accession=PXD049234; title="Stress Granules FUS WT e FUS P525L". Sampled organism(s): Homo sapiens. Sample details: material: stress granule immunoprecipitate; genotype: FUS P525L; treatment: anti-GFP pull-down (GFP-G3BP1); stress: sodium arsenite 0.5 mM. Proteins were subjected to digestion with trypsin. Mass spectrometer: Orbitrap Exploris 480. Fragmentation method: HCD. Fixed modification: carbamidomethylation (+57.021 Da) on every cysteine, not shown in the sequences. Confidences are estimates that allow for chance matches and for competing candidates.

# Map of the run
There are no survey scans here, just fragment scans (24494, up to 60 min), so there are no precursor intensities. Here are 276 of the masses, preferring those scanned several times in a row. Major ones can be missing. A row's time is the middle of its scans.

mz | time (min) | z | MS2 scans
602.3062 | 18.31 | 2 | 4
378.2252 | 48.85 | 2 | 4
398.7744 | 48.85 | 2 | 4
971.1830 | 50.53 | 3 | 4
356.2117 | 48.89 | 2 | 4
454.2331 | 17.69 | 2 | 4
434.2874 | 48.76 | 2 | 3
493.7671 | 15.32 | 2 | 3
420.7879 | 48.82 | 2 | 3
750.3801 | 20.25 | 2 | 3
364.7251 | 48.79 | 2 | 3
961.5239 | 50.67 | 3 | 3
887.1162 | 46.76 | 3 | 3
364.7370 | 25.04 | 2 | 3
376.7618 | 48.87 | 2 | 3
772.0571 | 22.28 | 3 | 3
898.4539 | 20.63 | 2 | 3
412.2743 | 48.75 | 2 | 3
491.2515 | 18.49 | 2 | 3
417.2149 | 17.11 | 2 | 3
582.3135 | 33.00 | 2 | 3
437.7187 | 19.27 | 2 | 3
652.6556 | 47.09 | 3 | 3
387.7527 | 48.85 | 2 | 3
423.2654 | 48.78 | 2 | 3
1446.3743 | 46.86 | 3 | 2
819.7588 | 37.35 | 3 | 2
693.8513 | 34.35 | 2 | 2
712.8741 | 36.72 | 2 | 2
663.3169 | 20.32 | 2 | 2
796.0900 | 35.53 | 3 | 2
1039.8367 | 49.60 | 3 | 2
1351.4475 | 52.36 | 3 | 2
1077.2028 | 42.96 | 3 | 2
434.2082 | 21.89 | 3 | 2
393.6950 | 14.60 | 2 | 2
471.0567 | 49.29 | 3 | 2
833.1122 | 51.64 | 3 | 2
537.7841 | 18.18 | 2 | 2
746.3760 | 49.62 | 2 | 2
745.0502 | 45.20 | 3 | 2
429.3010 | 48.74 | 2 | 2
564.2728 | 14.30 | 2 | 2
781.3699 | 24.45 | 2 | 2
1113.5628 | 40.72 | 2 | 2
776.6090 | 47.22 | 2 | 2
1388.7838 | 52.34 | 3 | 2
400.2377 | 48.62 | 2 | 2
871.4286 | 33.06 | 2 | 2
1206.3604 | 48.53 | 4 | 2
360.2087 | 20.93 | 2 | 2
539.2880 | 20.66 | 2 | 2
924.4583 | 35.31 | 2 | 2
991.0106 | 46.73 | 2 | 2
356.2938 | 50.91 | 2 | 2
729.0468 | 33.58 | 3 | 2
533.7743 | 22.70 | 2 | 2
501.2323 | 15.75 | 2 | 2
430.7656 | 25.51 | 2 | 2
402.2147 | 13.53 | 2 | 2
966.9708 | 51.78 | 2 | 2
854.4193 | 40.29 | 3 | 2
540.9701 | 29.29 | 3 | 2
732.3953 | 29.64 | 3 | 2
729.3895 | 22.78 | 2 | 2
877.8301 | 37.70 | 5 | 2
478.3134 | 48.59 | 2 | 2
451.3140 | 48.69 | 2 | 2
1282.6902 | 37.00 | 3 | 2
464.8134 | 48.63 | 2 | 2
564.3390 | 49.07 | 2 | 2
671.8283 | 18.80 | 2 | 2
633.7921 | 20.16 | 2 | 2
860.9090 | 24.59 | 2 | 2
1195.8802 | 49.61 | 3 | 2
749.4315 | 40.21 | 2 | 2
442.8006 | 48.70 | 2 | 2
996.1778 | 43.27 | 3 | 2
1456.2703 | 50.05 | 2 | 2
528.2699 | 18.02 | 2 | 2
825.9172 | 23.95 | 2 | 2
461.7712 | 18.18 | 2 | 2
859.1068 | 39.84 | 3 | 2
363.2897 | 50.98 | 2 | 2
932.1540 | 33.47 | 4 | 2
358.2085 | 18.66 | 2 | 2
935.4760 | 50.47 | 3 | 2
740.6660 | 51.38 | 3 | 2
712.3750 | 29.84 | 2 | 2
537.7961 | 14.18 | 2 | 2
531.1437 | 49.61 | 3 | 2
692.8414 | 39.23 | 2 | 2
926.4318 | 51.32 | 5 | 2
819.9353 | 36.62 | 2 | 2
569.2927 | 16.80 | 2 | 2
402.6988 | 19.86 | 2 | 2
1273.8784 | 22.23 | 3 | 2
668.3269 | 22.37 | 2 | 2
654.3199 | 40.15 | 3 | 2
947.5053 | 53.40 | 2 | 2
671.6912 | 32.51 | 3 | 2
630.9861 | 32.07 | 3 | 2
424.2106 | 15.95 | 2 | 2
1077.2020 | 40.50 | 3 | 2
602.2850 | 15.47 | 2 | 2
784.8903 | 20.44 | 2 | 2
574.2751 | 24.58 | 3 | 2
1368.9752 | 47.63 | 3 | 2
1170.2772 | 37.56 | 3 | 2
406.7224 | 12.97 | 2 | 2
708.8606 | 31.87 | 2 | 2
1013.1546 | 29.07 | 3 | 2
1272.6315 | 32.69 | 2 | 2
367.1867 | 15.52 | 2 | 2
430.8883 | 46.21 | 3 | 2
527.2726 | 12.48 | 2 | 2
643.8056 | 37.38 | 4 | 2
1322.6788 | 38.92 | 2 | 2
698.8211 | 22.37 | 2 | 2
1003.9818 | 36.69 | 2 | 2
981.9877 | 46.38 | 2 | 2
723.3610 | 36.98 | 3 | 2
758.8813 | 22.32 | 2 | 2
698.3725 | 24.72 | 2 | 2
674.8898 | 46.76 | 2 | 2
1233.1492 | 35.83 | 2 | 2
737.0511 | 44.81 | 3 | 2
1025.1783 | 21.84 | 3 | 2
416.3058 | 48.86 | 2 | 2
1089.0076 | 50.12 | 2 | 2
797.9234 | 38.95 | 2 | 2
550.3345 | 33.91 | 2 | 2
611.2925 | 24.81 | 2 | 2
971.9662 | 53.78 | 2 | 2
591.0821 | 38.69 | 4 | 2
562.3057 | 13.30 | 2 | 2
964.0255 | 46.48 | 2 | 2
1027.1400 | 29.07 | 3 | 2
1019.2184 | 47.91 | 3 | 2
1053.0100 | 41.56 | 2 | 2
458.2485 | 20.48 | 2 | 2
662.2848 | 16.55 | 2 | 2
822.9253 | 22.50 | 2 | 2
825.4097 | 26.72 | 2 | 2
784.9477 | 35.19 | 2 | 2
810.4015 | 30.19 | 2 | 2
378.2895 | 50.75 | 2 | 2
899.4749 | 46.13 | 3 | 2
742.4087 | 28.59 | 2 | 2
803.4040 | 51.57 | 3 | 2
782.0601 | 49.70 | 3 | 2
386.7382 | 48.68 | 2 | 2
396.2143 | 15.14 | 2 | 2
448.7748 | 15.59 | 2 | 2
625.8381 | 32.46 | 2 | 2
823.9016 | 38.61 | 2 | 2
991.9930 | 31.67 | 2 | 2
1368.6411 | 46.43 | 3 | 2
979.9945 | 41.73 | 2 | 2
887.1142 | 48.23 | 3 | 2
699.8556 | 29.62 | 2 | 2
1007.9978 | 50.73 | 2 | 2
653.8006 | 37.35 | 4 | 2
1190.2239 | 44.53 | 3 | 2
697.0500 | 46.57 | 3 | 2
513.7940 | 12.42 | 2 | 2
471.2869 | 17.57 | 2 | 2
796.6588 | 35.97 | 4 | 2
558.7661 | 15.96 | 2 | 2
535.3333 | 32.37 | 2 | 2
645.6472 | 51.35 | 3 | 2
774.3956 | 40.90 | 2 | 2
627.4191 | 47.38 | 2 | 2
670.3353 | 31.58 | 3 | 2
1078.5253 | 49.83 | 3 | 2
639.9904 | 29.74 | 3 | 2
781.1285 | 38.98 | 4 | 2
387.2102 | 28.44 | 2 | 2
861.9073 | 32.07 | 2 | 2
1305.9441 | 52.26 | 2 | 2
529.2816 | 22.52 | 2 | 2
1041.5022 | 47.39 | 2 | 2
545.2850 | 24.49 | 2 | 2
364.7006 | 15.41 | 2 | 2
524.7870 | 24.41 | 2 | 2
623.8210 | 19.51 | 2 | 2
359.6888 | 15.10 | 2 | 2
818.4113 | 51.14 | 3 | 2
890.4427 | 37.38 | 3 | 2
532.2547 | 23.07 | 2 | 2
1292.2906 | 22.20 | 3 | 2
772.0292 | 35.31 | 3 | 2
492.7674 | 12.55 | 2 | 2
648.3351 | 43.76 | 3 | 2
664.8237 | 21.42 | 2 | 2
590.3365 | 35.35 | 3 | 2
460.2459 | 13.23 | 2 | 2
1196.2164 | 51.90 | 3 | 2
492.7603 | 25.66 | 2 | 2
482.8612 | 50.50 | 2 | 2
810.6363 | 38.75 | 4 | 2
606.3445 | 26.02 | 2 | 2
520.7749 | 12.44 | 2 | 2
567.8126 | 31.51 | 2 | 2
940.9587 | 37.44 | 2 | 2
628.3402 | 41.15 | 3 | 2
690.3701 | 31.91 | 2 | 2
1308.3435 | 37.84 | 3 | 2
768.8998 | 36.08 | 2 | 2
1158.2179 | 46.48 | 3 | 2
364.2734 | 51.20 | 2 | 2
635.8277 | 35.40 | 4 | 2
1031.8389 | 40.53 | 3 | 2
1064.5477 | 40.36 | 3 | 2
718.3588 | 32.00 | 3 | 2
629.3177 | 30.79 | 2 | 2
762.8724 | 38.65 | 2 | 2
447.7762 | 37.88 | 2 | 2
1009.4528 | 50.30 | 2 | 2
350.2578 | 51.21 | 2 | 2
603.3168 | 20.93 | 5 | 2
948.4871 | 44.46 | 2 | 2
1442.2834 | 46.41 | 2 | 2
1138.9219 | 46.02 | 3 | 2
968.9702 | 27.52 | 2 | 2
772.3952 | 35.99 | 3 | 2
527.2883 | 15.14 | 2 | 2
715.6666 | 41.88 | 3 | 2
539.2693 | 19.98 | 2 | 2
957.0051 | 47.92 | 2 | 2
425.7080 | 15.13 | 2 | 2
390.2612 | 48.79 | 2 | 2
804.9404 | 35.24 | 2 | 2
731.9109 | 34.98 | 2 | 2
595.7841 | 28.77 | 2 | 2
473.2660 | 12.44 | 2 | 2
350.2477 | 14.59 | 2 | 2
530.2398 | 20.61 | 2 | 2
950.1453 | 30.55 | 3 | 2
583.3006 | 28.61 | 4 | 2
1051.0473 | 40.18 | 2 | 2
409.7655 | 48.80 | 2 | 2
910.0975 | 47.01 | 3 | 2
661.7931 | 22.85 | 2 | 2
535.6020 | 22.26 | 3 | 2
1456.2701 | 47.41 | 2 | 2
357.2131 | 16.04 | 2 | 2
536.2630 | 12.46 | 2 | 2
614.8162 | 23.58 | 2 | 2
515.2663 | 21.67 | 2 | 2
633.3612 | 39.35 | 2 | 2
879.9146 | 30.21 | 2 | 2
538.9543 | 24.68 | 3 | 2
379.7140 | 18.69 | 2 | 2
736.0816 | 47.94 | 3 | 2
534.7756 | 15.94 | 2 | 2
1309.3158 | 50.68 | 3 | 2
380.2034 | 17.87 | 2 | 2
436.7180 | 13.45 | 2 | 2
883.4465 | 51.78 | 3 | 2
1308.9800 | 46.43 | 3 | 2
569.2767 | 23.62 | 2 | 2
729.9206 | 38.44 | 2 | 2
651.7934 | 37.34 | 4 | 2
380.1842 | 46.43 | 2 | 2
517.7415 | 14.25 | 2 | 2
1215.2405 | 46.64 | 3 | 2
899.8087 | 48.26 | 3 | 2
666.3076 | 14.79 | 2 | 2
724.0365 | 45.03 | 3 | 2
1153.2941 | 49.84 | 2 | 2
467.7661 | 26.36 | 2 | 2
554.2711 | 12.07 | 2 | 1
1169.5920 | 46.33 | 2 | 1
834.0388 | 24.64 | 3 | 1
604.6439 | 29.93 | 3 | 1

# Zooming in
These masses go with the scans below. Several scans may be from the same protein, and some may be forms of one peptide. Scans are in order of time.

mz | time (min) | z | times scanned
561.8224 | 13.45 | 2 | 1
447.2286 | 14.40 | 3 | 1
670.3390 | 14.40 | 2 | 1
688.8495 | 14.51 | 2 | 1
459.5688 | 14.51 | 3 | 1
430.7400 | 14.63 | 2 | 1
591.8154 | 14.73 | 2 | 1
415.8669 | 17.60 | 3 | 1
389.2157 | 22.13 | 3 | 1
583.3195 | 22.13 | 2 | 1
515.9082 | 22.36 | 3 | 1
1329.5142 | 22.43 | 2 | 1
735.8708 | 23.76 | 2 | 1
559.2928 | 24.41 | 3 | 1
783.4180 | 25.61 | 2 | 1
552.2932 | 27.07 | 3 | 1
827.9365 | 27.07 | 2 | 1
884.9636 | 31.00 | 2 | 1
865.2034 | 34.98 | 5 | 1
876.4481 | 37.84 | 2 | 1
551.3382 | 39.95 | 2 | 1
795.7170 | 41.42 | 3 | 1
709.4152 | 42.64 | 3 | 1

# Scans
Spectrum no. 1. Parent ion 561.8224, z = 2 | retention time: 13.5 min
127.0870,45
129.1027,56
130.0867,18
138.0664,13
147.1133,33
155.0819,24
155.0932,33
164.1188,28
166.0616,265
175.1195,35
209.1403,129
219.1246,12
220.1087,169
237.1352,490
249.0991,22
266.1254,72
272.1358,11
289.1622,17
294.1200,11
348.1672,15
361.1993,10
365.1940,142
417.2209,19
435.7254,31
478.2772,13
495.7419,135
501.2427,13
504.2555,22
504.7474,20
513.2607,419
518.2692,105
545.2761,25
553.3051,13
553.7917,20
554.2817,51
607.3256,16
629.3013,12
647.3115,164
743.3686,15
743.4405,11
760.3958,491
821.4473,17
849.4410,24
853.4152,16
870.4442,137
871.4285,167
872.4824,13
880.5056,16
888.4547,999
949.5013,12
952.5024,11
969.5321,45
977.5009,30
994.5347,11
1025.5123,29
Peak labels: y1 +K 147.11; y6 743.44; y7 +H 880.51; y8 +N 994.53; b5 607.33; y1-H2O 129.10; y1-NH3 130.09; y8-NH3 977.50; precursor-NH3++ 553.31
Putative peptide: KNHQVQQLK
Match confidence: 90%

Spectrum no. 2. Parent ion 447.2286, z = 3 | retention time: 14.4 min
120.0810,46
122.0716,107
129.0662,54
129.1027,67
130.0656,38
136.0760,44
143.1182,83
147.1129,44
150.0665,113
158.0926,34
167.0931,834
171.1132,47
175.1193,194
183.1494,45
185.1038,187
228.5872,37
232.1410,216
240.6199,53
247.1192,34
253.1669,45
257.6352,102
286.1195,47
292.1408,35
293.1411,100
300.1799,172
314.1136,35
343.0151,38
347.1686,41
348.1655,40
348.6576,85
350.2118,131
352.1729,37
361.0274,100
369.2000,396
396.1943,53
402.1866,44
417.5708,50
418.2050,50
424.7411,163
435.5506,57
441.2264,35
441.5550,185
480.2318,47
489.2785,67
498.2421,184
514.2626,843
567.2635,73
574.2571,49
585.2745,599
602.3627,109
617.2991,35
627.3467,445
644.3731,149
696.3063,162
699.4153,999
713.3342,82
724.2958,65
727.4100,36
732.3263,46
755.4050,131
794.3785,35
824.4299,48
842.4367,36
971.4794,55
Peak labels: y1 +R 175.12; y2 +G 232.14; y3 +H 369.20; y3++ 185.10; y4 +E 498.24; y5 +S 585.27; y5++ 293.14; y6 +Q 713.33; b4 514.26; b4++ 257.64; b5 +L 627.35; b6 +Q 755.41; b7 +S 842.44; b8 +E 971.48; y1-NH3 158.09; y3-NH3 352.17; y4-H2O 480.23; y4-H2O++ 240.62; y5-H2O 567.26; y6-NH3 696.31; y6-H2O++ 348.17; y6-NH3++ 348.66; b2-NH3 253.17; b7-H2O 824.43; a6 727.41; precursor-H2O+++ 441.23; precursor-NH3+++ 441.56
Putative peptide: LREDLQSEHGR
Match confidence: 99%

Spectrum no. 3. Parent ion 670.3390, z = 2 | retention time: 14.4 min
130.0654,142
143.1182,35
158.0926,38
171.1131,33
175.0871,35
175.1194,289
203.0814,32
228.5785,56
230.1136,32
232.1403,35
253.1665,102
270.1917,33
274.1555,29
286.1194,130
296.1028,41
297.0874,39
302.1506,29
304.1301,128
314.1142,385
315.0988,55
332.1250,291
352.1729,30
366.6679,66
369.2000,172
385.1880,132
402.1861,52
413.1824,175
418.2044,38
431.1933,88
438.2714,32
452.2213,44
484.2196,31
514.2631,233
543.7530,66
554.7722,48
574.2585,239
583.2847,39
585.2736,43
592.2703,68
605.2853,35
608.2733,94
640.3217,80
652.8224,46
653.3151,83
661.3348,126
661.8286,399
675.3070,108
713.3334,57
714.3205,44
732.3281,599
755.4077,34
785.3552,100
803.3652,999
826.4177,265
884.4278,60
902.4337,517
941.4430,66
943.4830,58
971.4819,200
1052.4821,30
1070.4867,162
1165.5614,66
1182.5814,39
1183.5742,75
Same neutral mass as scan 2, at another charge and at about the same time. Recurring here: that scan's b4, b6, b8, y1, y2, y3, y5 and y6.
Peak labels: y1 +R 175.12; y2 +G 232.14; y3 +H 369.20; y5 +SE 585.27; y6 +Q 713.33; y7 +L 826.42; y8 +D 941.44; y9 +E 1070.49; b2 +LR 270.19; b4 +ED 514.26; b6 +LQ 755.41; b8 +SE 971.48; b9++ +H 554.77; b10 +G 1165.56; b10++ 583.28; y1-NH3 158.09; y3-NH3 352.17; y9-H2O 1052.48; y10-NH3++ 605.29; b2-NH3 253.17; a8 943.48; precursor-H2O++ 661.33; precursor-NH3++ 661.83
Putative peptide: LREDLQSEHGR
Match confidence: 99%

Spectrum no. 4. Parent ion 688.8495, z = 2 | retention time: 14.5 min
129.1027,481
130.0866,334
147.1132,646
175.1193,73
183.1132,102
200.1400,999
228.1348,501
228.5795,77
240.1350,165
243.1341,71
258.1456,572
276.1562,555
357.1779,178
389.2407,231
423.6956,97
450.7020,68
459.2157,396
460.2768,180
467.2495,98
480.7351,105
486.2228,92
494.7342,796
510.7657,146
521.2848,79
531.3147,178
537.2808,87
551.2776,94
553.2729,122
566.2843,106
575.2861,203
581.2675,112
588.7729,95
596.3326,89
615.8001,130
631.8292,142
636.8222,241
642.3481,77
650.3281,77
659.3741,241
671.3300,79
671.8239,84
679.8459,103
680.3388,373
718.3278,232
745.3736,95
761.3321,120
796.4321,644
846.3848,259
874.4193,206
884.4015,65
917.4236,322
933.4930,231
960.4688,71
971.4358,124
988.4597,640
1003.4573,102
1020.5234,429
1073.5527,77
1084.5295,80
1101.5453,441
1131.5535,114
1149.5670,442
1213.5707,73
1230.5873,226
Peak labels: y1 +K 147.11; y2 +E 276.16; y3 +I 389.24; y4 +A 460.28; y5 +A 531.31; y6 +Q 659.37; y7 +H 796.43; y8 +H 933.49; y8++ 467.25; y9 +S 1020.52; y9++ 510.77; y10 +E 1149.57; y10++ 575.29; y11++ +L 631.83; b2 +NL 228.13; b3 +E 357.18; b5 +SH 581.27; b6 +H 718.33; b7 +Q 846.38; b7++ 423.70; b8 +A 917.42; b8++ 459.22; b9 +A 988.46; b9++ 494.73; b10 +I 1101.55; b10++ 551.28; b11 +E 1230.59; b11++ 615.80; y1-H2O 129.10; y1-NH3 130.09; y2-H2O 258.15; y6-NH3 642.35; y10-H2O 1131.55; y10-H2O++ 566.28; b8-NH3++ 450.70; b9-NH3 971.44; b9-NH3++ 486.22; b11-NH3 1213.57; a2 200.14; a5 553.27; a9 960.47; a10 1073.55; precursor-H2O++ 679.85; precursor-NH3++ 680.34; internal LE 243.13
Putative peptide: NLESHHQAAIEK
Match confidence: 99%

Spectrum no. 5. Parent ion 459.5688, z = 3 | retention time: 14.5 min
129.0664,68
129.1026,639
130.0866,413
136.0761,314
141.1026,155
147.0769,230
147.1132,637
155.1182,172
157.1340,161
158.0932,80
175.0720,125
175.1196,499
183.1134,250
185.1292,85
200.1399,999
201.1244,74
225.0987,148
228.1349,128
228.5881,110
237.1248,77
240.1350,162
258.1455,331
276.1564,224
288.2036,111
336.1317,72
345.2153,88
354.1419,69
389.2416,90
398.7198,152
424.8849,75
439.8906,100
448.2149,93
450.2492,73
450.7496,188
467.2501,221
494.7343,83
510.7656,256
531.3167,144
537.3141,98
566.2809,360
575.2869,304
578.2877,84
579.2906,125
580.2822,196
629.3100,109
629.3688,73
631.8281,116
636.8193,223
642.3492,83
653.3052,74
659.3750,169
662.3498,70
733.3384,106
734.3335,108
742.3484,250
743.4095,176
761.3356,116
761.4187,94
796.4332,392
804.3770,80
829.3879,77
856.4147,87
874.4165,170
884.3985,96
Same neutral mass as scan 4, in a different charge state and at about the same time. Recurring here: scan 4's y3, y5, y6, y7, y8++, y9++, y10++ and y11++.
Peak labels: y1 +K 147.11; y2 +E 276.16; y3 +I 389.24; y5 +AA 531.32; y6 +Q 659.38; y7 +H 796.43; y7++ 398.72; y8++ +H 467.25; y9++ +S 510.77; y10++ +E 575.29; y11++ +L 631.83; b2 +NL 228.13; b9++ 494.73; y1-H2O 129.10; y1-NH3 130.09; y2-H2O 258.15; y6-NH3 642.35; y10-H2O++ 566.28; a2 200.14; internal AI-CO 157.13; internal AI 185.13; internal SH 225.10; internal ESH-H2O 336.13; internal ESH 354.14
Putative peptide: NLESHHQAAIEK
Match confidence: 99%

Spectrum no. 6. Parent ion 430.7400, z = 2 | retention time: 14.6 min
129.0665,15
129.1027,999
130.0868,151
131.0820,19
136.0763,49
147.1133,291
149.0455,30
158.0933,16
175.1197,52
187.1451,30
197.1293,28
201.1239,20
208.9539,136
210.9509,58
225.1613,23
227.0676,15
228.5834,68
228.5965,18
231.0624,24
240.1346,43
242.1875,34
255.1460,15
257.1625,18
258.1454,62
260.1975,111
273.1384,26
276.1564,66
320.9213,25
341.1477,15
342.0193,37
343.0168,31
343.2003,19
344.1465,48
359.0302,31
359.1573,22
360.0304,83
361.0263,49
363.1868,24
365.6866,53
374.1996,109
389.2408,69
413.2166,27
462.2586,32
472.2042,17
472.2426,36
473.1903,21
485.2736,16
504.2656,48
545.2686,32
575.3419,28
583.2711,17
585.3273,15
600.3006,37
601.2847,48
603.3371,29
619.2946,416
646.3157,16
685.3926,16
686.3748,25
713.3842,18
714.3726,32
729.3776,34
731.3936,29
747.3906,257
Peak labels: y1 +K 147.11; y2 +E 276.16; y3 +L 389.24; y4 +D 504.27; y5 +D 619.29; y6 +K 747.39; y6++ 374.20; b2 +LK 242.19; b4 +DD 472.24; b5 +L 585.33; b6 +E 714.37; y1-H2O 129.10; y1-NH3 130.09; y2-H2O 258.15; y5-H2O 601.28; y6-H2O 729.38; y6-NH3++ 365.69; b2-NH3 225.16; a6 686.37; internal DD 231.06; internal DDL 344.15; internal KDD 359.16; internal DDLE 473.19
Putative peptide: LKDDLEK
Match confidence: 99%

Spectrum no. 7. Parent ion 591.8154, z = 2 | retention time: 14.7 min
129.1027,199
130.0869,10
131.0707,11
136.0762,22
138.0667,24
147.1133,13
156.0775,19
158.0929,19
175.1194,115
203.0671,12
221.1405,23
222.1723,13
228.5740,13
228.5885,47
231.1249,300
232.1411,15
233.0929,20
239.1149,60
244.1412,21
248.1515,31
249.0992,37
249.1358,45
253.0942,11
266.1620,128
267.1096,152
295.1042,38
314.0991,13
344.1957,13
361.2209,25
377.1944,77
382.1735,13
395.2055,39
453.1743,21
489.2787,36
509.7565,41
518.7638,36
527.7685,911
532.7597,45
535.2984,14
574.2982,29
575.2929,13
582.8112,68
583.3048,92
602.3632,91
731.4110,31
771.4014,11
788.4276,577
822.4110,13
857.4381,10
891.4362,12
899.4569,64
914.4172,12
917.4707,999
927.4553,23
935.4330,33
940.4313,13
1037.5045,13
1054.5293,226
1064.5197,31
Peak labels: y1 +R 175.12; y3 +SV 361.22; y4 +Q 489.28; y5 +L 602.36; y6 +E 731.41; y7 +G 788.43; y8 +E 917.47; y9 +H 1054.53; y9++ 527.77; b2 +KH 266.16; b3 +E 395.21; b7 822.41; y1-NH3 158.09; y3-NH3 344.20; y7-NH3 771.40; y8-H2O 899.46; y9-NH3 1037.50; y9-H2O++ 518.76; b2-H2O 248.15; b2-NH3 249.14; b3-H2O 377.19; b8-H2O 891.44; precursor-H2O++ 582.81; precursor-NH3++ 583.30; internal HE-CO 239.11; internal HE-H2O 249.10; internal HE 267.11; internal HEGE 453.17
Putative peptide: KHEGELQSVR
Match confidence: 99%

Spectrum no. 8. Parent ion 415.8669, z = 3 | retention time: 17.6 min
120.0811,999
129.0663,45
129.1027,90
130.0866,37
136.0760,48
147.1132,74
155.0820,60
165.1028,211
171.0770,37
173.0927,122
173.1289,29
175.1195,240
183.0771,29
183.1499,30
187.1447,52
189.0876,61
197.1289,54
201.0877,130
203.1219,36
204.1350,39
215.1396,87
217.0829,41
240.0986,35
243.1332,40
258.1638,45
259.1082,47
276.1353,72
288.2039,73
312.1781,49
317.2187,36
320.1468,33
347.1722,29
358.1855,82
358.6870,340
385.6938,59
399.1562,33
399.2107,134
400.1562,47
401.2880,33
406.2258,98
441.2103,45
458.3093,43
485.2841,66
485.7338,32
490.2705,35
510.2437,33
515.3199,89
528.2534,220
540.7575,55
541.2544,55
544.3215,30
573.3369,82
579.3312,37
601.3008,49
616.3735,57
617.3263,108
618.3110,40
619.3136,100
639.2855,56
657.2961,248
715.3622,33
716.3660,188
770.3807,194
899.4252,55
Peak labels: y1 +R 175.12; y2 +H 312.18; y3 +S 399.21; y4 +E 528.25; y5 +E 657.30; y6 +L 770.38; y6++ 385.69; y7 +E 899.43; y8++ +A 485.73; b2 +FQ 276.14; b3 +A 347.17; y4-H2O 510.24; y5-H2O 639.29; y5-H2O++ 320.15; y7-H2O++ 441.21; y9-H2O++ 540.76; y9-NH3++ 541.25; b2-NH3 259.11; internal AE-CO 173.09; internal AE-H2O 183.08; internal ES-CO 189.09; internal AE 201.09; internal EL-CO 215.14; internal ES 217.08; internal EL 243.13; immonium F 120.08
Putative peptide: FQAELEESHR
Match confidence: 99%

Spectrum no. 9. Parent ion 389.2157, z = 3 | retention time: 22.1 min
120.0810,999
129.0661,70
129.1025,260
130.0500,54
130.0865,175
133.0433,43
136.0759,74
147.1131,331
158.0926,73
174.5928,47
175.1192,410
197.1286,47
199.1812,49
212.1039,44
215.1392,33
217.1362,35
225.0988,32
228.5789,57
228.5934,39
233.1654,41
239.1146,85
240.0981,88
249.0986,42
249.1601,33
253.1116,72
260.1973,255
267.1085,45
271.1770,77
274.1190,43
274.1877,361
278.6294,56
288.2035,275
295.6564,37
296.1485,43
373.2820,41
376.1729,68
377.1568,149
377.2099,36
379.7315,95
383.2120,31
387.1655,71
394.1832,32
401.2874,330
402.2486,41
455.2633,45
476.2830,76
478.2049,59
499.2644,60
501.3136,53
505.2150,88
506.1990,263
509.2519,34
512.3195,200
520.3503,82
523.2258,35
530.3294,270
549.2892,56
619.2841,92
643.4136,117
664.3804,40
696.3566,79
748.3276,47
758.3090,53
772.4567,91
Peak labels: y1 +R 175.12; y2 +L 288.20; y3 +L 401.29; y4 +E 530.33; y5 +L 643.41; y6 +E 772.46; y7++ +H 455.26; b3 +QQH 394.18; b4 +E 523.23; y1-NH3 158.09; y2-NH3 271.18; y4-H2O 512.32; b2-H2O 239.11; b2-NH3 240.10; b3-H2O 376.17; b3-NH3 377.16; b4-H2O 505.22; b4-NH3 506.20; b4-H2O++ 253.11; b5-NH3 619.28; b6-NH3 748.33; precursor-H2O+++ 383.21; internal HE-H2O 249.10; internal HE 267.11
Putative peptide: QQHELELLR
Match confidence: 99%

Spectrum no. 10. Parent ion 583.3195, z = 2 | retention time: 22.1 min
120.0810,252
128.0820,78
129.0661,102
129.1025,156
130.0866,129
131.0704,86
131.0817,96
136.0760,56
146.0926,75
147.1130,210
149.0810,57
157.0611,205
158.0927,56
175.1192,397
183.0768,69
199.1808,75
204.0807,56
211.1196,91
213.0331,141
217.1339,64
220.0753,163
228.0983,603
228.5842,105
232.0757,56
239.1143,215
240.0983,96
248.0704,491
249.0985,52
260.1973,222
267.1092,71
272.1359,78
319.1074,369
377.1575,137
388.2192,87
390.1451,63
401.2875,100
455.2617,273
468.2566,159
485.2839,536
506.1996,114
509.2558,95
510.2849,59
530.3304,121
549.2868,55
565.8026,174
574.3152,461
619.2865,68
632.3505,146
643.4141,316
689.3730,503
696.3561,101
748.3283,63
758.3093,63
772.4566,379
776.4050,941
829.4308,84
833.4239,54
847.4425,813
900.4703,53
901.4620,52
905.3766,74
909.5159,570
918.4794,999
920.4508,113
Same neutral mass as scan 9, at another charge and at about the same time. Recurring here: scan 9's y1, y3, y4, y5, y6 and y7++.
Peak labels: y1 +R 175.12; y3 +LL 401.29; y4 +E 530.33; y5 +L 643.41; y6 +E 772.46; y7 +H 909.52; y7++ 455.26; y1-NH3 158.09; y8-H2O++ 510.28; b2-H2O 239.11; b2-NH3 240.10; b3-NH3 377.16; b4-NH3 506.20; b5-NH3 619.29; b6-NH3 748.33; precursor-H2O++ 574.32
Putative peptide: QQHELELLR
Match confidence: 99%

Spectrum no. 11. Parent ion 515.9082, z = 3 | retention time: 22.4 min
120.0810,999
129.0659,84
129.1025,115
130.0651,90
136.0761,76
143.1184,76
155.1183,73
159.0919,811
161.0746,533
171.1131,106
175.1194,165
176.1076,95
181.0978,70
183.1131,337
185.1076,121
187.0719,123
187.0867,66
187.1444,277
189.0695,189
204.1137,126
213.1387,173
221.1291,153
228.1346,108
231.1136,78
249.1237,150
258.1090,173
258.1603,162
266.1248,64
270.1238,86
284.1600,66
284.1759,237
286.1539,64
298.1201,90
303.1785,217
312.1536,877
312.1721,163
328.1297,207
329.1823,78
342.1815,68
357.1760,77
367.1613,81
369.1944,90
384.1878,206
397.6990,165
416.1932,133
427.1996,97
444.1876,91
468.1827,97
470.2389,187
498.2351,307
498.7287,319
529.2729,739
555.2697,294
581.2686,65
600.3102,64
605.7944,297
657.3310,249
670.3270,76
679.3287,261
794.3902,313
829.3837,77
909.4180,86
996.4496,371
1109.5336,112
Peak labels: y1 +R 175.12; y2 +Q 303.18; y4 +PE 529.27; y5 +Q 657.33; y6 +H 794.39; y6++ 397.70; y7 +D 909.42; y8 +S 996.45; y8++ 498.73; y9 +I 1109.53; y9++ 555.27; y10++ +T 605.79; y11++ +F 679.33; b2 +GM 189.07; y2-NH3 286.15; y11-H2O++ 670.33; a2 161.07; internal FT-CO 221.13; internal FT-H2O 231.11; internal FT 249.12; internal EQ 258.11; internal HQ 266.12; internal SDHQ 468.18; immonium F 120.08
Putative peptide: GMFTISDHQPEQR
Match confidence: 99%

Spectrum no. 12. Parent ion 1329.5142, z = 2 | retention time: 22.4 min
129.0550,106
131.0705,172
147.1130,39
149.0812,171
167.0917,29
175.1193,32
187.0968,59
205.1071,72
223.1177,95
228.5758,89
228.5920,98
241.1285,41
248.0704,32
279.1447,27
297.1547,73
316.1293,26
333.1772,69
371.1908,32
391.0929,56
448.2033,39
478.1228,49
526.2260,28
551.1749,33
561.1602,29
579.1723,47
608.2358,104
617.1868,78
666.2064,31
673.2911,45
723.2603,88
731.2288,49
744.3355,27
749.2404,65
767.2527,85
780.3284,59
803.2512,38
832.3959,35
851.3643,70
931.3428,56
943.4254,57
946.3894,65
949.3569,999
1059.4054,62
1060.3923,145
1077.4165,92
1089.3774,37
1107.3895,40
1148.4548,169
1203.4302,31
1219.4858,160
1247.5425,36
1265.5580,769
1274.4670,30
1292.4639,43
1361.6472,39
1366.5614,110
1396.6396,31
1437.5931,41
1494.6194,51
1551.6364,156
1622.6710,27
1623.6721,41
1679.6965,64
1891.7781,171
Peak labels: y1 +K 147.11; y3 +GE 333.18; y4 +D 448.20; y5 +C 608.24; y6 +D 723.26; y8 +PE 949.36; y9 +Q 1077.42; y10 +A 1148.45; y11 +A 1219.49; y12 +F 1366.56; y13 +A 1437.59; y14 +G 1494.62; y15 +G 1551.64; y16 +A 1622.67; y17 +G 1679.70; y19 +PD 1891.78; y19++ 946.39; b5 551.17; b6 +D 666.21; b7 +T 767.25; b11 1107.39; b14 +GGA 1292.46; y8-H2O 931.34; y9-H2O 1059.41; y9-NH3 1060.39; b7-H2O 749.24; b11-H2O 1089.38; b13-H2O 1203.43; b14-H2O 1274.47; internal SC 248.07; internal AQP 297.15; internal CDD 391.09; internal SCDD 478.12; internal PEDCD 617.19; y16 M+1 1623.67
Putative peptide: STSCDDTPDGAGGAFAAQPEDCDGEK
Match confidence: 99%

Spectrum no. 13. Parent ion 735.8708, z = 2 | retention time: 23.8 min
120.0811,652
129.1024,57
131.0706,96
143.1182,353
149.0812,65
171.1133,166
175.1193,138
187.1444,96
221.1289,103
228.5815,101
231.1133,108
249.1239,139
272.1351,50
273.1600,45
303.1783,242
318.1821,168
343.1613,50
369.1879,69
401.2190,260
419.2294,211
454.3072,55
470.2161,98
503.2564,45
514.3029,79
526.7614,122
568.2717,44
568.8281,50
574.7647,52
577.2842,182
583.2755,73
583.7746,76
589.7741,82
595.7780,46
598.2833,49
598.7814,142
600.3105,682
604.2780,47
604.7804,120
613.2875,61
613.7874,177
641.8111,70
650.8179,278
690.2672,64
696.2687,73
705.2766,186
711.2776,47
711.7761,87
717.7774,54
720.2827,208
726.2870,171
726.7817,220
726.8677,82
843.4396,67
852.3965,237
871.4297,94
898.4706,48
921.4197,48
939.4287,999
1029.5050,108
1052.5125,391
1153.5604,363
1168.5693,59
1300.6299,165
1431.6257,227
Peak labels: y1 +R 175.12; y2 +Q 303.18; y4 +AE 503.26; y5 +P 600.31; y6++ +H 369.19; y7 +D 852.40; y8 +S 939.43; y8++ 470.22; y9 +I 1052.51; y9++ 526.76; y10 +T 1153.56; y10++ 577.28; y11 +F 1300.63; y11++ 650.82; b2 +GI 171.11; b3 +F 318.18; b4 +T 419.23; b8 871.43; b11 +PAE 1168.57; y8-H2O 921.42; y11-H2O++ 641.81; b4-H2O 401.22; b5-H2O 514.30; a2 143.12; a8 843.44; precursor-H2O++ 726.87; internal FT-CO 221.13; internal FT-H2O 231.11; internal FT 249.12; immonium F 120.08
Putative peptide: GIFTISDHPAEQR
Match confidence: 99%

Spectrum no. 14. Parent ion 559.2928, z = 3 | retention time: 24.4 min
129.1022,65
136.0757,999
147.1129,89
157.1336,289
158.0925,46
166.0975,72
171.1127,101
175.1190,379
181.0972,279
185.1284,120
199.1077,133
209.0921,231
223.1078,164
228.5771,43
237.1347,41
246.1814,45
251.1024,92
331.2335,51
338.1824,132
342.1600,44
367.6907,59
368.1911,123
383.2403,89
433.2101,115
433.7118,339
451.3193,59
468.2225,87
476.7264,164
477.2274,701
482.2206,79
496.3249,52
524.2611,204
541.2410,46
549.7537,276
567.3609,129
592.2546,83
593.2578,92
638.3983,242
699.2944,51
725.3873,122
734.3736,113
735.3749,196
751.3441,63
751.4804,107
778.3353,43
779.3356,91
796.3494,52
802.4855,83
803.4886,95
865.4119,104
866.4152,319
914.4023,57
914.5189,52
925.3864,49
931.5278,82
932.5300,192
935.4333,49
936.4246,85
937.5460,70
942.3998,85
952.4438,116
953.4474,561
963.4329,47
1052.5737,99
Peak labels: y1 +K 147.11; y2 +V 246.18; y3 +H 383.24; y4 +L 496.32; y5 +A 567.36; y6 +A 638.40; y7 +L 751.48; y9 +GE 937.55; y10 +D 1052.57; y14++ 725.39; b8 796.35; b9 +E 925.39; y1-H2O 129.10; b2-H2O 209.09; b8-H2O 778.34; a2 199.11
Putative peptide: EPPTAQDGELAALHVK
Match confidence: 99%

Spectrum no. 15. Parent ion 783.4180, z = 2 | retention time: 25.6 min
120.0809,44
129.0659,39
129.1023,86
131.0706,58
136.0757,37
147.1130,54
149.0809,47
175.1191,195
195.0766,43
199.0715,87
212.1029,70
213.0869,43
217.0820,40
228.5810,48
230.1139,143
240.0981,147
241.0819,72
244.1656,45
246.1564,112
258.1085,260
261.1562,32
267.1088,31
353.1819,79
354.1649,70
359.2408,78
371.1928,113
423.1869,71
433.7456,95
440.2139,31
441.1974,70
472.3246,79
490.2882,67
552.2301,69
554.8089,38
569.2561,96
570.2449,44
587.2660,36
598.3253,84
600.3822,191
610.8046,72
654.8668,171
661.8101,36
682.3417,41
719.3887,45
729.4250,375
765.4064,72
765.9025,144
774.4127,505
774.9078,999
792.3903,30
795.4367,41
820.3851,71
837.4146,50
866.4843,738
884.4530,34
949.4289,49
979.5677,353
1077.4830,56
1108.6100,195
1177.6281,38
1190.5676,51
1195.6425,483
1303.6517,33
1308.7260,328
Peak labels: y1 +R 175.12; y2 +A 246.16; y3 +L 359.24; y4 +L 472.32; y5 +Q 600.38; y6 +E 729.43; y7 +H 866.48; y7++ 433.75; y8 +L 979.57; y8++ 490.29; y9 +E 1108.61; y9++ 554.81; y10 +S 1195.64; y10++ 598.33; y11 +L 1308.73; y11++ 654.87; y12++ +E 719.39; b2 +QE 258.11; b3 +L 371.19; b5 +SE 587.27; b7 +LH 837.41; y10-H2O 1177.63; b2-H2O 240.10; b2-NH3 241.08; b3-H2O 353.18; b3-NH3 354.16; b4-H2O 440.21; b4-NH3 441.20; b5-H2O 569.26; b5-NH3 570.24; b6-H2O 682.34; b7-NH3 820.39; b8-NH3 949.43; b9-NH3 1077.48; b10-NH3 1190.57; b11-NH3 1303.65; a2 230.11; precursor-H2O++ 774.41; precursor-NH3++ 774.91; internal SE-H2O 199.07; internal SE 217.08; internal HE 267.11
Putative peptide: QELSELHEQLLAR
Match confidence: 99%

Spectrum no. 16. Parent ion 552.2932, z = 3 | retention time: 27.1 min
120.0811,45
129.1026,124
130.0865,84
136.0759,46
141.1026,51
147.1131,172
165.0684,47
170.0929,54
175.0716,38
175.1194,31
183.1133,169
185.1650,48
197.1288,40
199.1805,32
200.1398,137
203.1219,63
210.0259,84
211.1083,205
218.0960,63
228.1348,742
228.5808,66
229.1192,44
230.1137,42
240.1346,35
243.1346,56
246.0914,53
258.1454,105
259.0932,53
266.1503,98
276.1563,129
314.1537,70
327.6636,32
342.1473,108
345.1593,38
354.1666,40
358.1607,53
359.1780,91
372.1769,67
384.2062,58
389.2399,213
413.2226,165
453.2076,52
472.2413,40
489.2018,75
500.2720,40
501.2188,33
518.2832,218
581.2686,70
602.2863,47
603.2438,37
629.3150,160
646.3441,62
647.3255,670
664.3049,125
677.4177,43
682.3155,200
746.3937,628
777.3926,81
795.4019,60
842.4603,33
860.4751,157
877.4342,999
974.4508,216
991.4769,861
Peak labels: y1 +K 147.11; y2 +E 276.16; y3 +L 389.24; y4 +E 518.28; y5 +Q 646.34; y7 +LT 860.48; b4 453.21; b5 +Q 581.27; b6 +T 682.32; b7 +I 795.40; y1-H2O 129.10; y1-NH3 130.09; y2-H2O 258.15; y4-H2O 500.27; y5-NH3 629.32; y7-H2O 842.46; b6-H2O 664.30; b7-H2O 777.39; a2 175.07; internal ELE-H2O 354.17; internal ELE 372.18; internal LTQE 472.24
Putative peptide: DSLHQTILTQELEK
Match confidence: 98%

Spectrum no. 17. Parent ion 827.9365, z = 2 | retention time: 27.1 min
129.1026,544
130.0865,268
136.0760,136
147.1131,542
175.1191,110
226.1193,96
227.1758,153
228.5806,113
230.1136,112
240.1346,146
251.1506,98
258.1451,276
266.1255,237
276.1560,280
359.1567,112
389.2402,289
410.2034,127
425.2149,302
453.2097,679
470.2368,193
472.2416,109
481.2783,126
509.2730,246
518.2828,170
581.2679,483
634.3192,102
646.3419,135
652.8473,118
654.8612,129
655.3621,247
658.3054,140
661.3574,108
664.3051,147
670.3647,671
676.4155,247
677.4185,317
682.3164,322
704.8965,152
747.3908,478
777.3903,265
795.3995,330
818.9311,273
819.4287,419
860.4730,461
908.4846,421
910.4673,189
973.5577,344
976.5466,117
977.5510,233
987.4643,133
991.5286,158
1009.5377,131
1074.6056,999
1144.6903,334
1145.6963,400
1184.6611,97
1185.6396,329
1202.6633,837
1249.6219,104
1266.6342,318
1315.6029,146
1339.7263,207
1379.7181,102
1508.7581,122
The same neutral mass as scan 16, in a different charge state and at about the same time. The peaks in common include scan 16's b6, b7, y1, y2, y3, y4, y5 and y7.
Peak labels: y1 +K 147.11; y2 +E 276.16; y3 +L 389.24; y4 +E 518.28; y5 +Q 646.34; y6 +T 747.39; y7 +L 860.47; y8 +I 973.56; y9 +T 1074.61; y10 +Q 1202.66; y11 +H 1339.73; y11++ 670.36; b4 453.21; b5 +Q 581.27; b6 +T 682.32; b7 +I 795.40; b8 +L 908.48; b9 +T 1009.54; b11 +QE 1266.63; b12 +L 1379.72; b13 +E 1508.76; y1-H2O 129.10; y1-NH3 130.09; y2-H2O 258.15; y10-H2O 1184.66; y10-NH3 1185.64; y11-H2O++ 661.36; b6-H2O 664.31; b7-H2O 777.39; b9-H2O 991.53; a4 425.21; precursor-H2O++ 818.93; precursor-NH3++ 819.43; internal IL 227.18; internal QT 230.11; internal LH 251.15; internal HQ 266.13; internal TQE 359.16; internal LTQE 472.24
Putative peptide: DSLHQTILTQELEK
Match confidence: 99%

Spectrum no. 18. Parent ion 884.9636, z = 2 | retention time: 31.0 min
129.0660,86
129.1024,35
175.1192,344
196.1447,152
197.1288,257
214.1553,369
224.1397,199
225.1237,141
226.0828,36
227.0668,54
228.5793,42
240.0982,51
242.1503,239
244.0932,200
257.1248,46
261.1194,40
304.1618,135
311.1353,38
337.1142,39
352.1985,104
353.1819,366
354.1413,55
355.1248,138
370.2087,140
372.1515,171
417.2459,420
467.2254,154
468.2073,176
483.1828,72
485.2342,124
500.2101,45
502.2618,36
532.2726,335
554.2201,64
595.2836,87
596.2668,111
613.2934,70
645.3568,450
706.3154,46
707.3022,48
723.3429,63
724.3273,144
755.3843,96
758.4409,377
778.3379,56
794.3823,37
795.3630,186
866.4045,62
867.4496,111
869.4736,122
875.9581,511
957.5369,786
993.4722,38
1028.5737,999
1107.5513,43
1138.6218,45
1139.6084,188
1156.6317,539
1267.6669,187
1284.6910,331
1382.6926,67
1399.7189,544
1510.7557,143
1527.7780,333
Peak labels: y1 +R 175.12; y2 +E 304.16; y3 +L 417.25; y4 +D 532.27; y5 +L 645.36; y6 +I 758.44; y8 +AQ 957.54; y9 +A 1028.57; y10 +Q 1156.63; y11 +Q 1284.69; y12 +D 1399.72; y13 +Q 1527.78; b2 +QL 242.15; b3 +Q 370.21; b4 +D 485.23; b5 +Q 613.29; y7-NH3 869.47; y10-H2O 1138.62; y10-NH3 1139.61; y11-NH3 1267.67; y12-NH3 1382.69; y13-NH3 1510.76; y13-H2O++ 755.38; b2-H2O 224.14; b2-NH3 225.12; b3-H2O 352.20; b3-NH3 353.18; b4-H2O 467.23; b4-NH3 468.21; b5-H2O 595.28; b5-NH3 596.27; b6-H2O 723.34; b6-NH3 724.33; b7-H2O 794.38; b7-NH3 795.36; b8-NH3 866.40; b9-H2O 993.47; b10-NH3 1107.55; a2 214.16; precursor-H2O++ 875.96; internal QD 244.09; internal QQ 257.12; internal QDQ 372.15; internal QDQQ 500.21
Putative peptide: QLQDQQAAQILDLER
Match confidence: 99%

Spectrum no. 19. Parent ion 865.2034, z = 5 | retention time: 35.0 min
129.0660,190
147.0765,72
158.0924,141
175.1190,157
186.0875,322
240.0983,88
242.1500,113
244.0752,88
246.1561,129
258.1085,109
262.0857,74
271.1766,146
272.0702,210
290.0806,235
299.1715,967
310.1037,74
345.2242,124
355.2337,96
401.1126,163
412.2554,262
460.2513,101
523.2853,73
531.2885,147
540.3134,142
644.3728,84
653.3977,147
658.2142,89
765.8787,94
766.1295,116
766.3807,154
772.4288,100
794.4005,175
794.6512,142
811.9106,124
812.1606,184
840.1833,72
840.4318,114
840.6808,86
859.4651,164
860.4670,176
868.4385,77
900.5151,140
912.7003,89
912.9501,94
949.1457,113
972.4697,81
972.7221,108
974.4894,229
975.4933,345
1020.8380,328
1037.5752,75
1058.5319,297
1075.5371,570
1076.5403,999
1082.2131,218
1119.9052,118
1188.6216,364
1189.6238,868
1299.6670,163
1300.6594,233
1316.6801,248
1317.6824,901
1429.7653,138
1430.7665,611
Peak labels: y1 +R 175.12; y8 900.52; y9 +H 1037.58; y28+++ 1020.84; y29+++ +I 1058.53; y30+++ +A 1082.21; y31+++ +L 1119.91; b2 +EC 290.08; y1-NH3 158.09; y2-NH3 271.18; b2-H2O 272.07; b3-H2O 401.11; b5-H2O 658.21; a2 262.09
Putative peptide: ECEQECELAITDLESGREDEAGLHQSQAVHGLELEALR
Match confidence: 60%
Lower-ranked matches: none of these, 40%

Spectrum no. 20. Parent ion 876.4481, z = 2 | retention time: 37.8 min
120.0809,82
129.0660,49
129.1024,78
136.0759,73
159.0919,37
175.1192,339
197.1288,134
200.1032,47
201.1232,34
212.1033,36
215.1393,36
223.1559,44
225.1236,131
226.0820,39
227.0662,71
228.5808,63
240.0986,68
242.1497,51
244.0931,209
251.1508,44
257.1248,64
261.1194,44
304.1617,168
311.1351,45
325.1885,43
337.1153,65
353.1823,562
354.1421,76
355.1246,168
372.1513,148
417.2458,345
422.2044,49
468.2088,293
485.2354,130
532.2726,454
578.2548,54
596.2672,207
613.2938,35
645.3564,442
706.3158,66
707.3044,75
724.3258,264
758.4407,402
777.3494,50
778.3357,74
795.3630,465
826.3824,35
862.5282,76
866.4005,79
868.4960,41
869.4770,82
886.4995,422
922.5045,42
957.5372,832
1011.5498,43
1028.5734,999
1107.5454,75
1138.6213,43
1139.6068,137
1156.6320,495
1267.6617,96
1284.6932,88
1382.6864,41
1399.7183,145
Relative to scan 18, the neutral mass is about 17.03 Da lighter. Shared peaks include that scan's y4, y5, y6, y8, y9, y10, y11 and y12. Moved by the same mass: scan 18's b2 to 225.12, b3 to 353.18, b4 to 468.21, b5 to 596.27.
Peak labels: y1 +R 175.12; y2 +E 304.16; y3 +L 417.25; y4 +D 532.27; y5 +L 645.36; y6 +I 758.44; y7 +Q 886.50; y8 +A 957.54; y9 +A 1028.57; y10 +Q 1156.63; y11 +Q 1284.69; y12 +D 1399.72; b2 +(pyro)-QL 225.12; b3 +Q 353.18; b4 +D 468.21; b5 +Q 596.27; b6 +Q 724.33; b7 +A 795.36; b8 +A 866.40; b10 +QI 1107.55; y7-H2O 868.50; y7-NH3 869.48; y9-NH3 1011.55; y10-H2O 1138.62; y10-NH3 1139.61; y11-NH3 1267.66; y12-NH3 1382.69; b5-H2O 578.25; b6-H2O 706.32; b6-NH3 707.30; b7-H2O 777.35; b7-NH3 778.34; a2 197.13; a3 325.19; internal QA 200.10; internal LQ 242.15; internal QD 244.09; internal QQ 257.12; internal QDQ 372.15; internal LQDQ 485.24
Putative peptide: (pyro)-QLQDQQAAQILDLER
Match confidence: 99%

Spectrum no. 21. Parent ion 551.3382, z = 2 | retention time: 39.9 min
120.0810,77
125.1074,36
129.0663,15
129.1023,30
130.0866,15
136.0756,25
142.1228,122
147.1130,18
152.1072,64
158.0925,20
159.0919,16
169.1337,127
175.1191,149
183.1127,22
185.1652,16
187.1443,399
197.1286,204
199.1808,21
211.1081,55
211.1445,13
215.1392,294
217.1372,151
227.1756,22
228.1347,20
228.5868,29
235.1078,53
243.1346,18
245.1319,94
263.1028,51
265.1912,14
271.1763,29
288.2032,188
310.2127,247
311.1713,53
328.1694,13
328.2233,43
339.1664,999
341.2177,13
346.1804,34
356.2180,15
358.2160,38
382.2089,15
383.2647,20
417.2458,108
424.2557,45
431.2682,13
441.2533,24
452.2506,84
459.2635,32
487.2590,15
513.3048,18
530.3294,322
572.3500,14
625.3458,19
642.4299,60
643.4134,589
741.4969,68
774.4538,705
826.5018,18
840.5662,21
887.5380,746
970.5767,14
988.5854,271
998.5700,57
Peak labels: y1 +R 175.12; y2 +L 288.20; y3 +E 417.25; y4 +L 530.33; y5 +L 643.41; y6 +M 774.45; y7 +L 887.54; y8 +T 988.59; b2 +LT 215.14; b3 +L 328.22; b4 +M 459.26; b5 +L 572.35; y1-NH3 158.09; y2-NH3 271.18; y4-NH3 513.30; y8-H2O 970.58; b2-H2O 197.13; b3-H2O 310.21; b4-H2O 441.25; a2 187.14; a4 431.27; internal LL-CO 199.18; internal LM-CO 217.14; internal LL 227.18; internal LE 243.13; internal LM 245.13; internal TLM-H2O 328.17; internal TLM 346.18; internal LLE 356.22; internal LML 358.22; internal MLLE 487.26
Putative peptide: LTLMLLELR
Match confidence: 99%

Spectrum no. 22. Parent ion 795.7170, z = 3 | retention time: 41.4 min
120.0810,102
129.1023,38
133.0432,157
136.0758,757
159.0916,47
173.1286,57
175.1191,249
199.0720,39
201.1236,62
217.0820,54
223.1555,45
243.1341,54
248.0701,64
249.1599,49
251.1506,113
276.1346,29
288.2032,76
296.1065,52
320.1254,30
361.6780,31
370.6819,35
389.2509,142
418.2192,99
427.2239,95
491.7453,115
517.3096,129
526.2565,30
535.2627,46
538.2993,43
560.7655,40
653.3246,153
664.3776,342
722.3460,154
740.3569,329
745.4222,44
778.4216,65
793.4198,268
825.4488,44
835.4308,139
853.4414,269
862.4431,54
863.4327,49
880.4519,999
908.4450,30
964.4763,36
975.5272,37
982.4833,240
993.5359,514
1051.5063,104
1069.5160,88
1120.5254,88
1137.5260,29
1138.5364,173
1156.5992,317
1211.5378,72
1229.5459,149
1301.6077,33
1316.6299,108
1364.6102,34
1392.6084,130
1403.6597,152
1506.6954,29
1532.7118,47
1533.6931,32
Peak labels: y1 +R 175.12; y2 +I 288.20; y3 +T 389.25; y4 +Q 517.31; y5 +F 664.38; y6 +E 793.42; y7 +S 880.45; y8 +L 993.54; y9 +Y 1156.60; y10 +C 1316.63; y11 +S 1403.66; y12 +E 1532.71; b2 +HL 251.15; b5 +SSL 538.30; b6 +D 653.32; b7 +S 740.36; b7++ 370.68; b8 +L 853.44; b8++ 427.22; b9 +E 982.48; b9++ 491.75; b10 +S 1069.52; b10++ 535.26; b11 +C 1229.55; b12 +Y 1392.61; y7-H2O 862.44; y7-NH3 863.43; y8-H2O 975.53; b7-H2O 722.35; b7-H2O++ 361.68; b8-H2O 835.43; b8-H2O++ 418.22; b9-H2O 964.48; b10-H2O 1051.51; b10-H2O++ 526.26; b11-H2O 1211.54; a2 223.16; a8 825.45; a12 1364.61; internal LS-CO 173.13; internal ES-H2O 199.07; internal LS 201.12; internal ES 217.08; internal LE 243.13; internal SC 248.07; internal FQ 276.13; immonium F 120.08; immonium C(cam) 133.04; immonium Y 136.08
Putative peptide: HLSSLDSLESCYLSEFQTIR
Match confidence: 99%

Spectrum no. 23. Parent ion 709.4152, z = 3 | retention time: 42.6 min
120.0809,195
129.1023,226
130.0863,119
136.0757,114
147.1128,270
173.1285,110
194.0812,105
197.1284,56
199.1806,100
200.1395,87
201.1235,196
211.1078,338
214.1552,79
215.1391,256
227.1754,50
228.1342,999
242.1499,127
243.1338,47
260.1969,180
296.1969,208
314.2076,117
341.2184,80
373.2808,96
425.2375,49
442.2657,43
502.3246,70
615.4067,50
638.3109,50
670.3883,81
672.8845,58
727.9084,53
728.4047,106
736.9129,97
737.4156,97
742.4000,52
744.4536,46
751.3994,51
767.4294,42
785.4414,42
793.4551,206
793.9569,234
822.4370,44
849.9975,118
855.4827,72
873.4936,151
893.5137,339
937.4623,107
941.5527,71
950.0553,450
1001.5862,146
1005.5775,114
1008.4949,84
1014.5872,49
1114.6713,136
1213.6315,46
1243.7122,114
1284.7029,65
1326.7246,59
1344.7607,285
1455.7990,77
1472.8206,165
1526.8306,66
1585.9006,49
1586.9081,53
Peak labels: y1 +K 147.11; y2 +L 260.20; y3 +L 373.28; y4 +E 502.32; y5 +I 615.41; y6 +E 744.45; y7 +E 873.49; y8 +K 1001.59; y9 +L 1114.67; y10 +E 1243.71; y11 +T 1344.76; y11++ 672.88; y12 +Q 1472.82; y12++ 736.91; y13 +L 1585.90; y13++ 793.46; y14++ +L 850.00; y15++ +S 893.51; y16++ +L 950.06; b2 +VQ 228.13; b3 +L 341.22; y1-H2O 129.10; y1-NH3 130.09; y7-H2O 855.48; y12-NH3 1455.80; y12-H2O++ 727.91; y12-NH3++ 728.40; y17-NH3++ 1005.58; b2-NH3 211.11; a2 200.14; internal LS-CO 173.13; internal LL-CO 199.18; internal LS 201.12; internal QL-CO 214.16; internal EL-CO 215.14; internal LL 227.18; internal QL 242.15; internal EL 243.13; internal LSL-H2O 296.20; internal LSL 314.21; internal QLSL 442.27; y12++ M+1 737.42; y13++ M+1 793.96; y13 M+1 1586.91
Putative peptide: VQLSLLQTELKEEIELLK
Match confidence: 99%

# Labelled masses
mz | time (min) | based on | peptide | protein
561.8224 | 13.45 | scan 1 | KNHQVQQLK | PCNT
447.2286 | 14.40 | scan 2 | LREDLQSEHGR | PCNT
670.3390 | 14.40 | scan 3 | LREDLQSEHGR | PCNT
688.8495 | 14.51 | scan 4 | NLESHHQAAIEK | PCNT
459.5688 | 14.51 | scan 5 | NLESHHQAAIEK | PCNT
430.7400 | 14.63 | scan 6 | LKDDLEK | PCNT
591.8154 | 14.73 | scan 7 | KHEGELQSVR | PCNT
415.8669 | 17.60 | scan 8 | FQAELEESHR | PCNT
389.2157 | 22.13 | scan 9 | QQHELELLR | PCNT
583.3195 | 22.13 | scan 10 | QQHELELLR | PCNT
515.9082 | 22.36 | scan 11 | GMFTISDHQPEQR | PCNT
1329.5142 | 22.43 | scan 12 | STSCDDTPDGAGGAFAAQPEDCDGEK | PCNT
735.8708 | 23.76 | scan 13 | GIFTISDHPAEQR | PCNT
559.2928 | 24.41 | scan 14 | EPPTAQDGELAALHVK | PCNT
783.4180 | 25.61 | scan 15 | QELSELHEQLLAR | PCNT
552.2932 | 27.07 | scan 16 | DSLHQTILTQELEK | PCNT
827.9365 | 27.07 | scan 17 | DSLHQTILTQELEK | PCNT
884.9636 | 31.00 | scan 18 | QLQDQQAAQILDLER | PCNT
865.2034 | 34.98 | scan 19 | ECEQECELAITDLESGREDEAGLHQSQAVHGLELEALR (uncertain) | PCNT, if the peptide is right
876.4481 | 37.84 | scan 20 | (pyro)-QLQDQQAAQILDLER | PCNT
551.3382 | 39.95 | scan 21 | LTLMLLELR | PCNT
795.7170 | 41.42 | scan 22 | HLSSLDSLESCYLSEFQTIR | PCNT
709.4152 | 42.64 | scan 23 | VQLSLLQTELKEEIELLK | PCNT

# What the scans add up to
- Scans 1, 2, 3, 4, 5, 6, 7, 8, 9, 10, 11, 12, 13, 14, 15, 16, 17, 18, 20, 21, 22 and 23: 17 peptides of Pericentrin (PCNT, O95613). These scans cover residues 72-97, 170-182, 196-208, 299-307, 407-429, 482-494, 593-602, 679-696, 712-718, 767-775, 798-812, 842-857, 964-983, 1005-1018, 1022-1031 and 1098-1106 of its 3336 residues. Scan 19 may belong here too.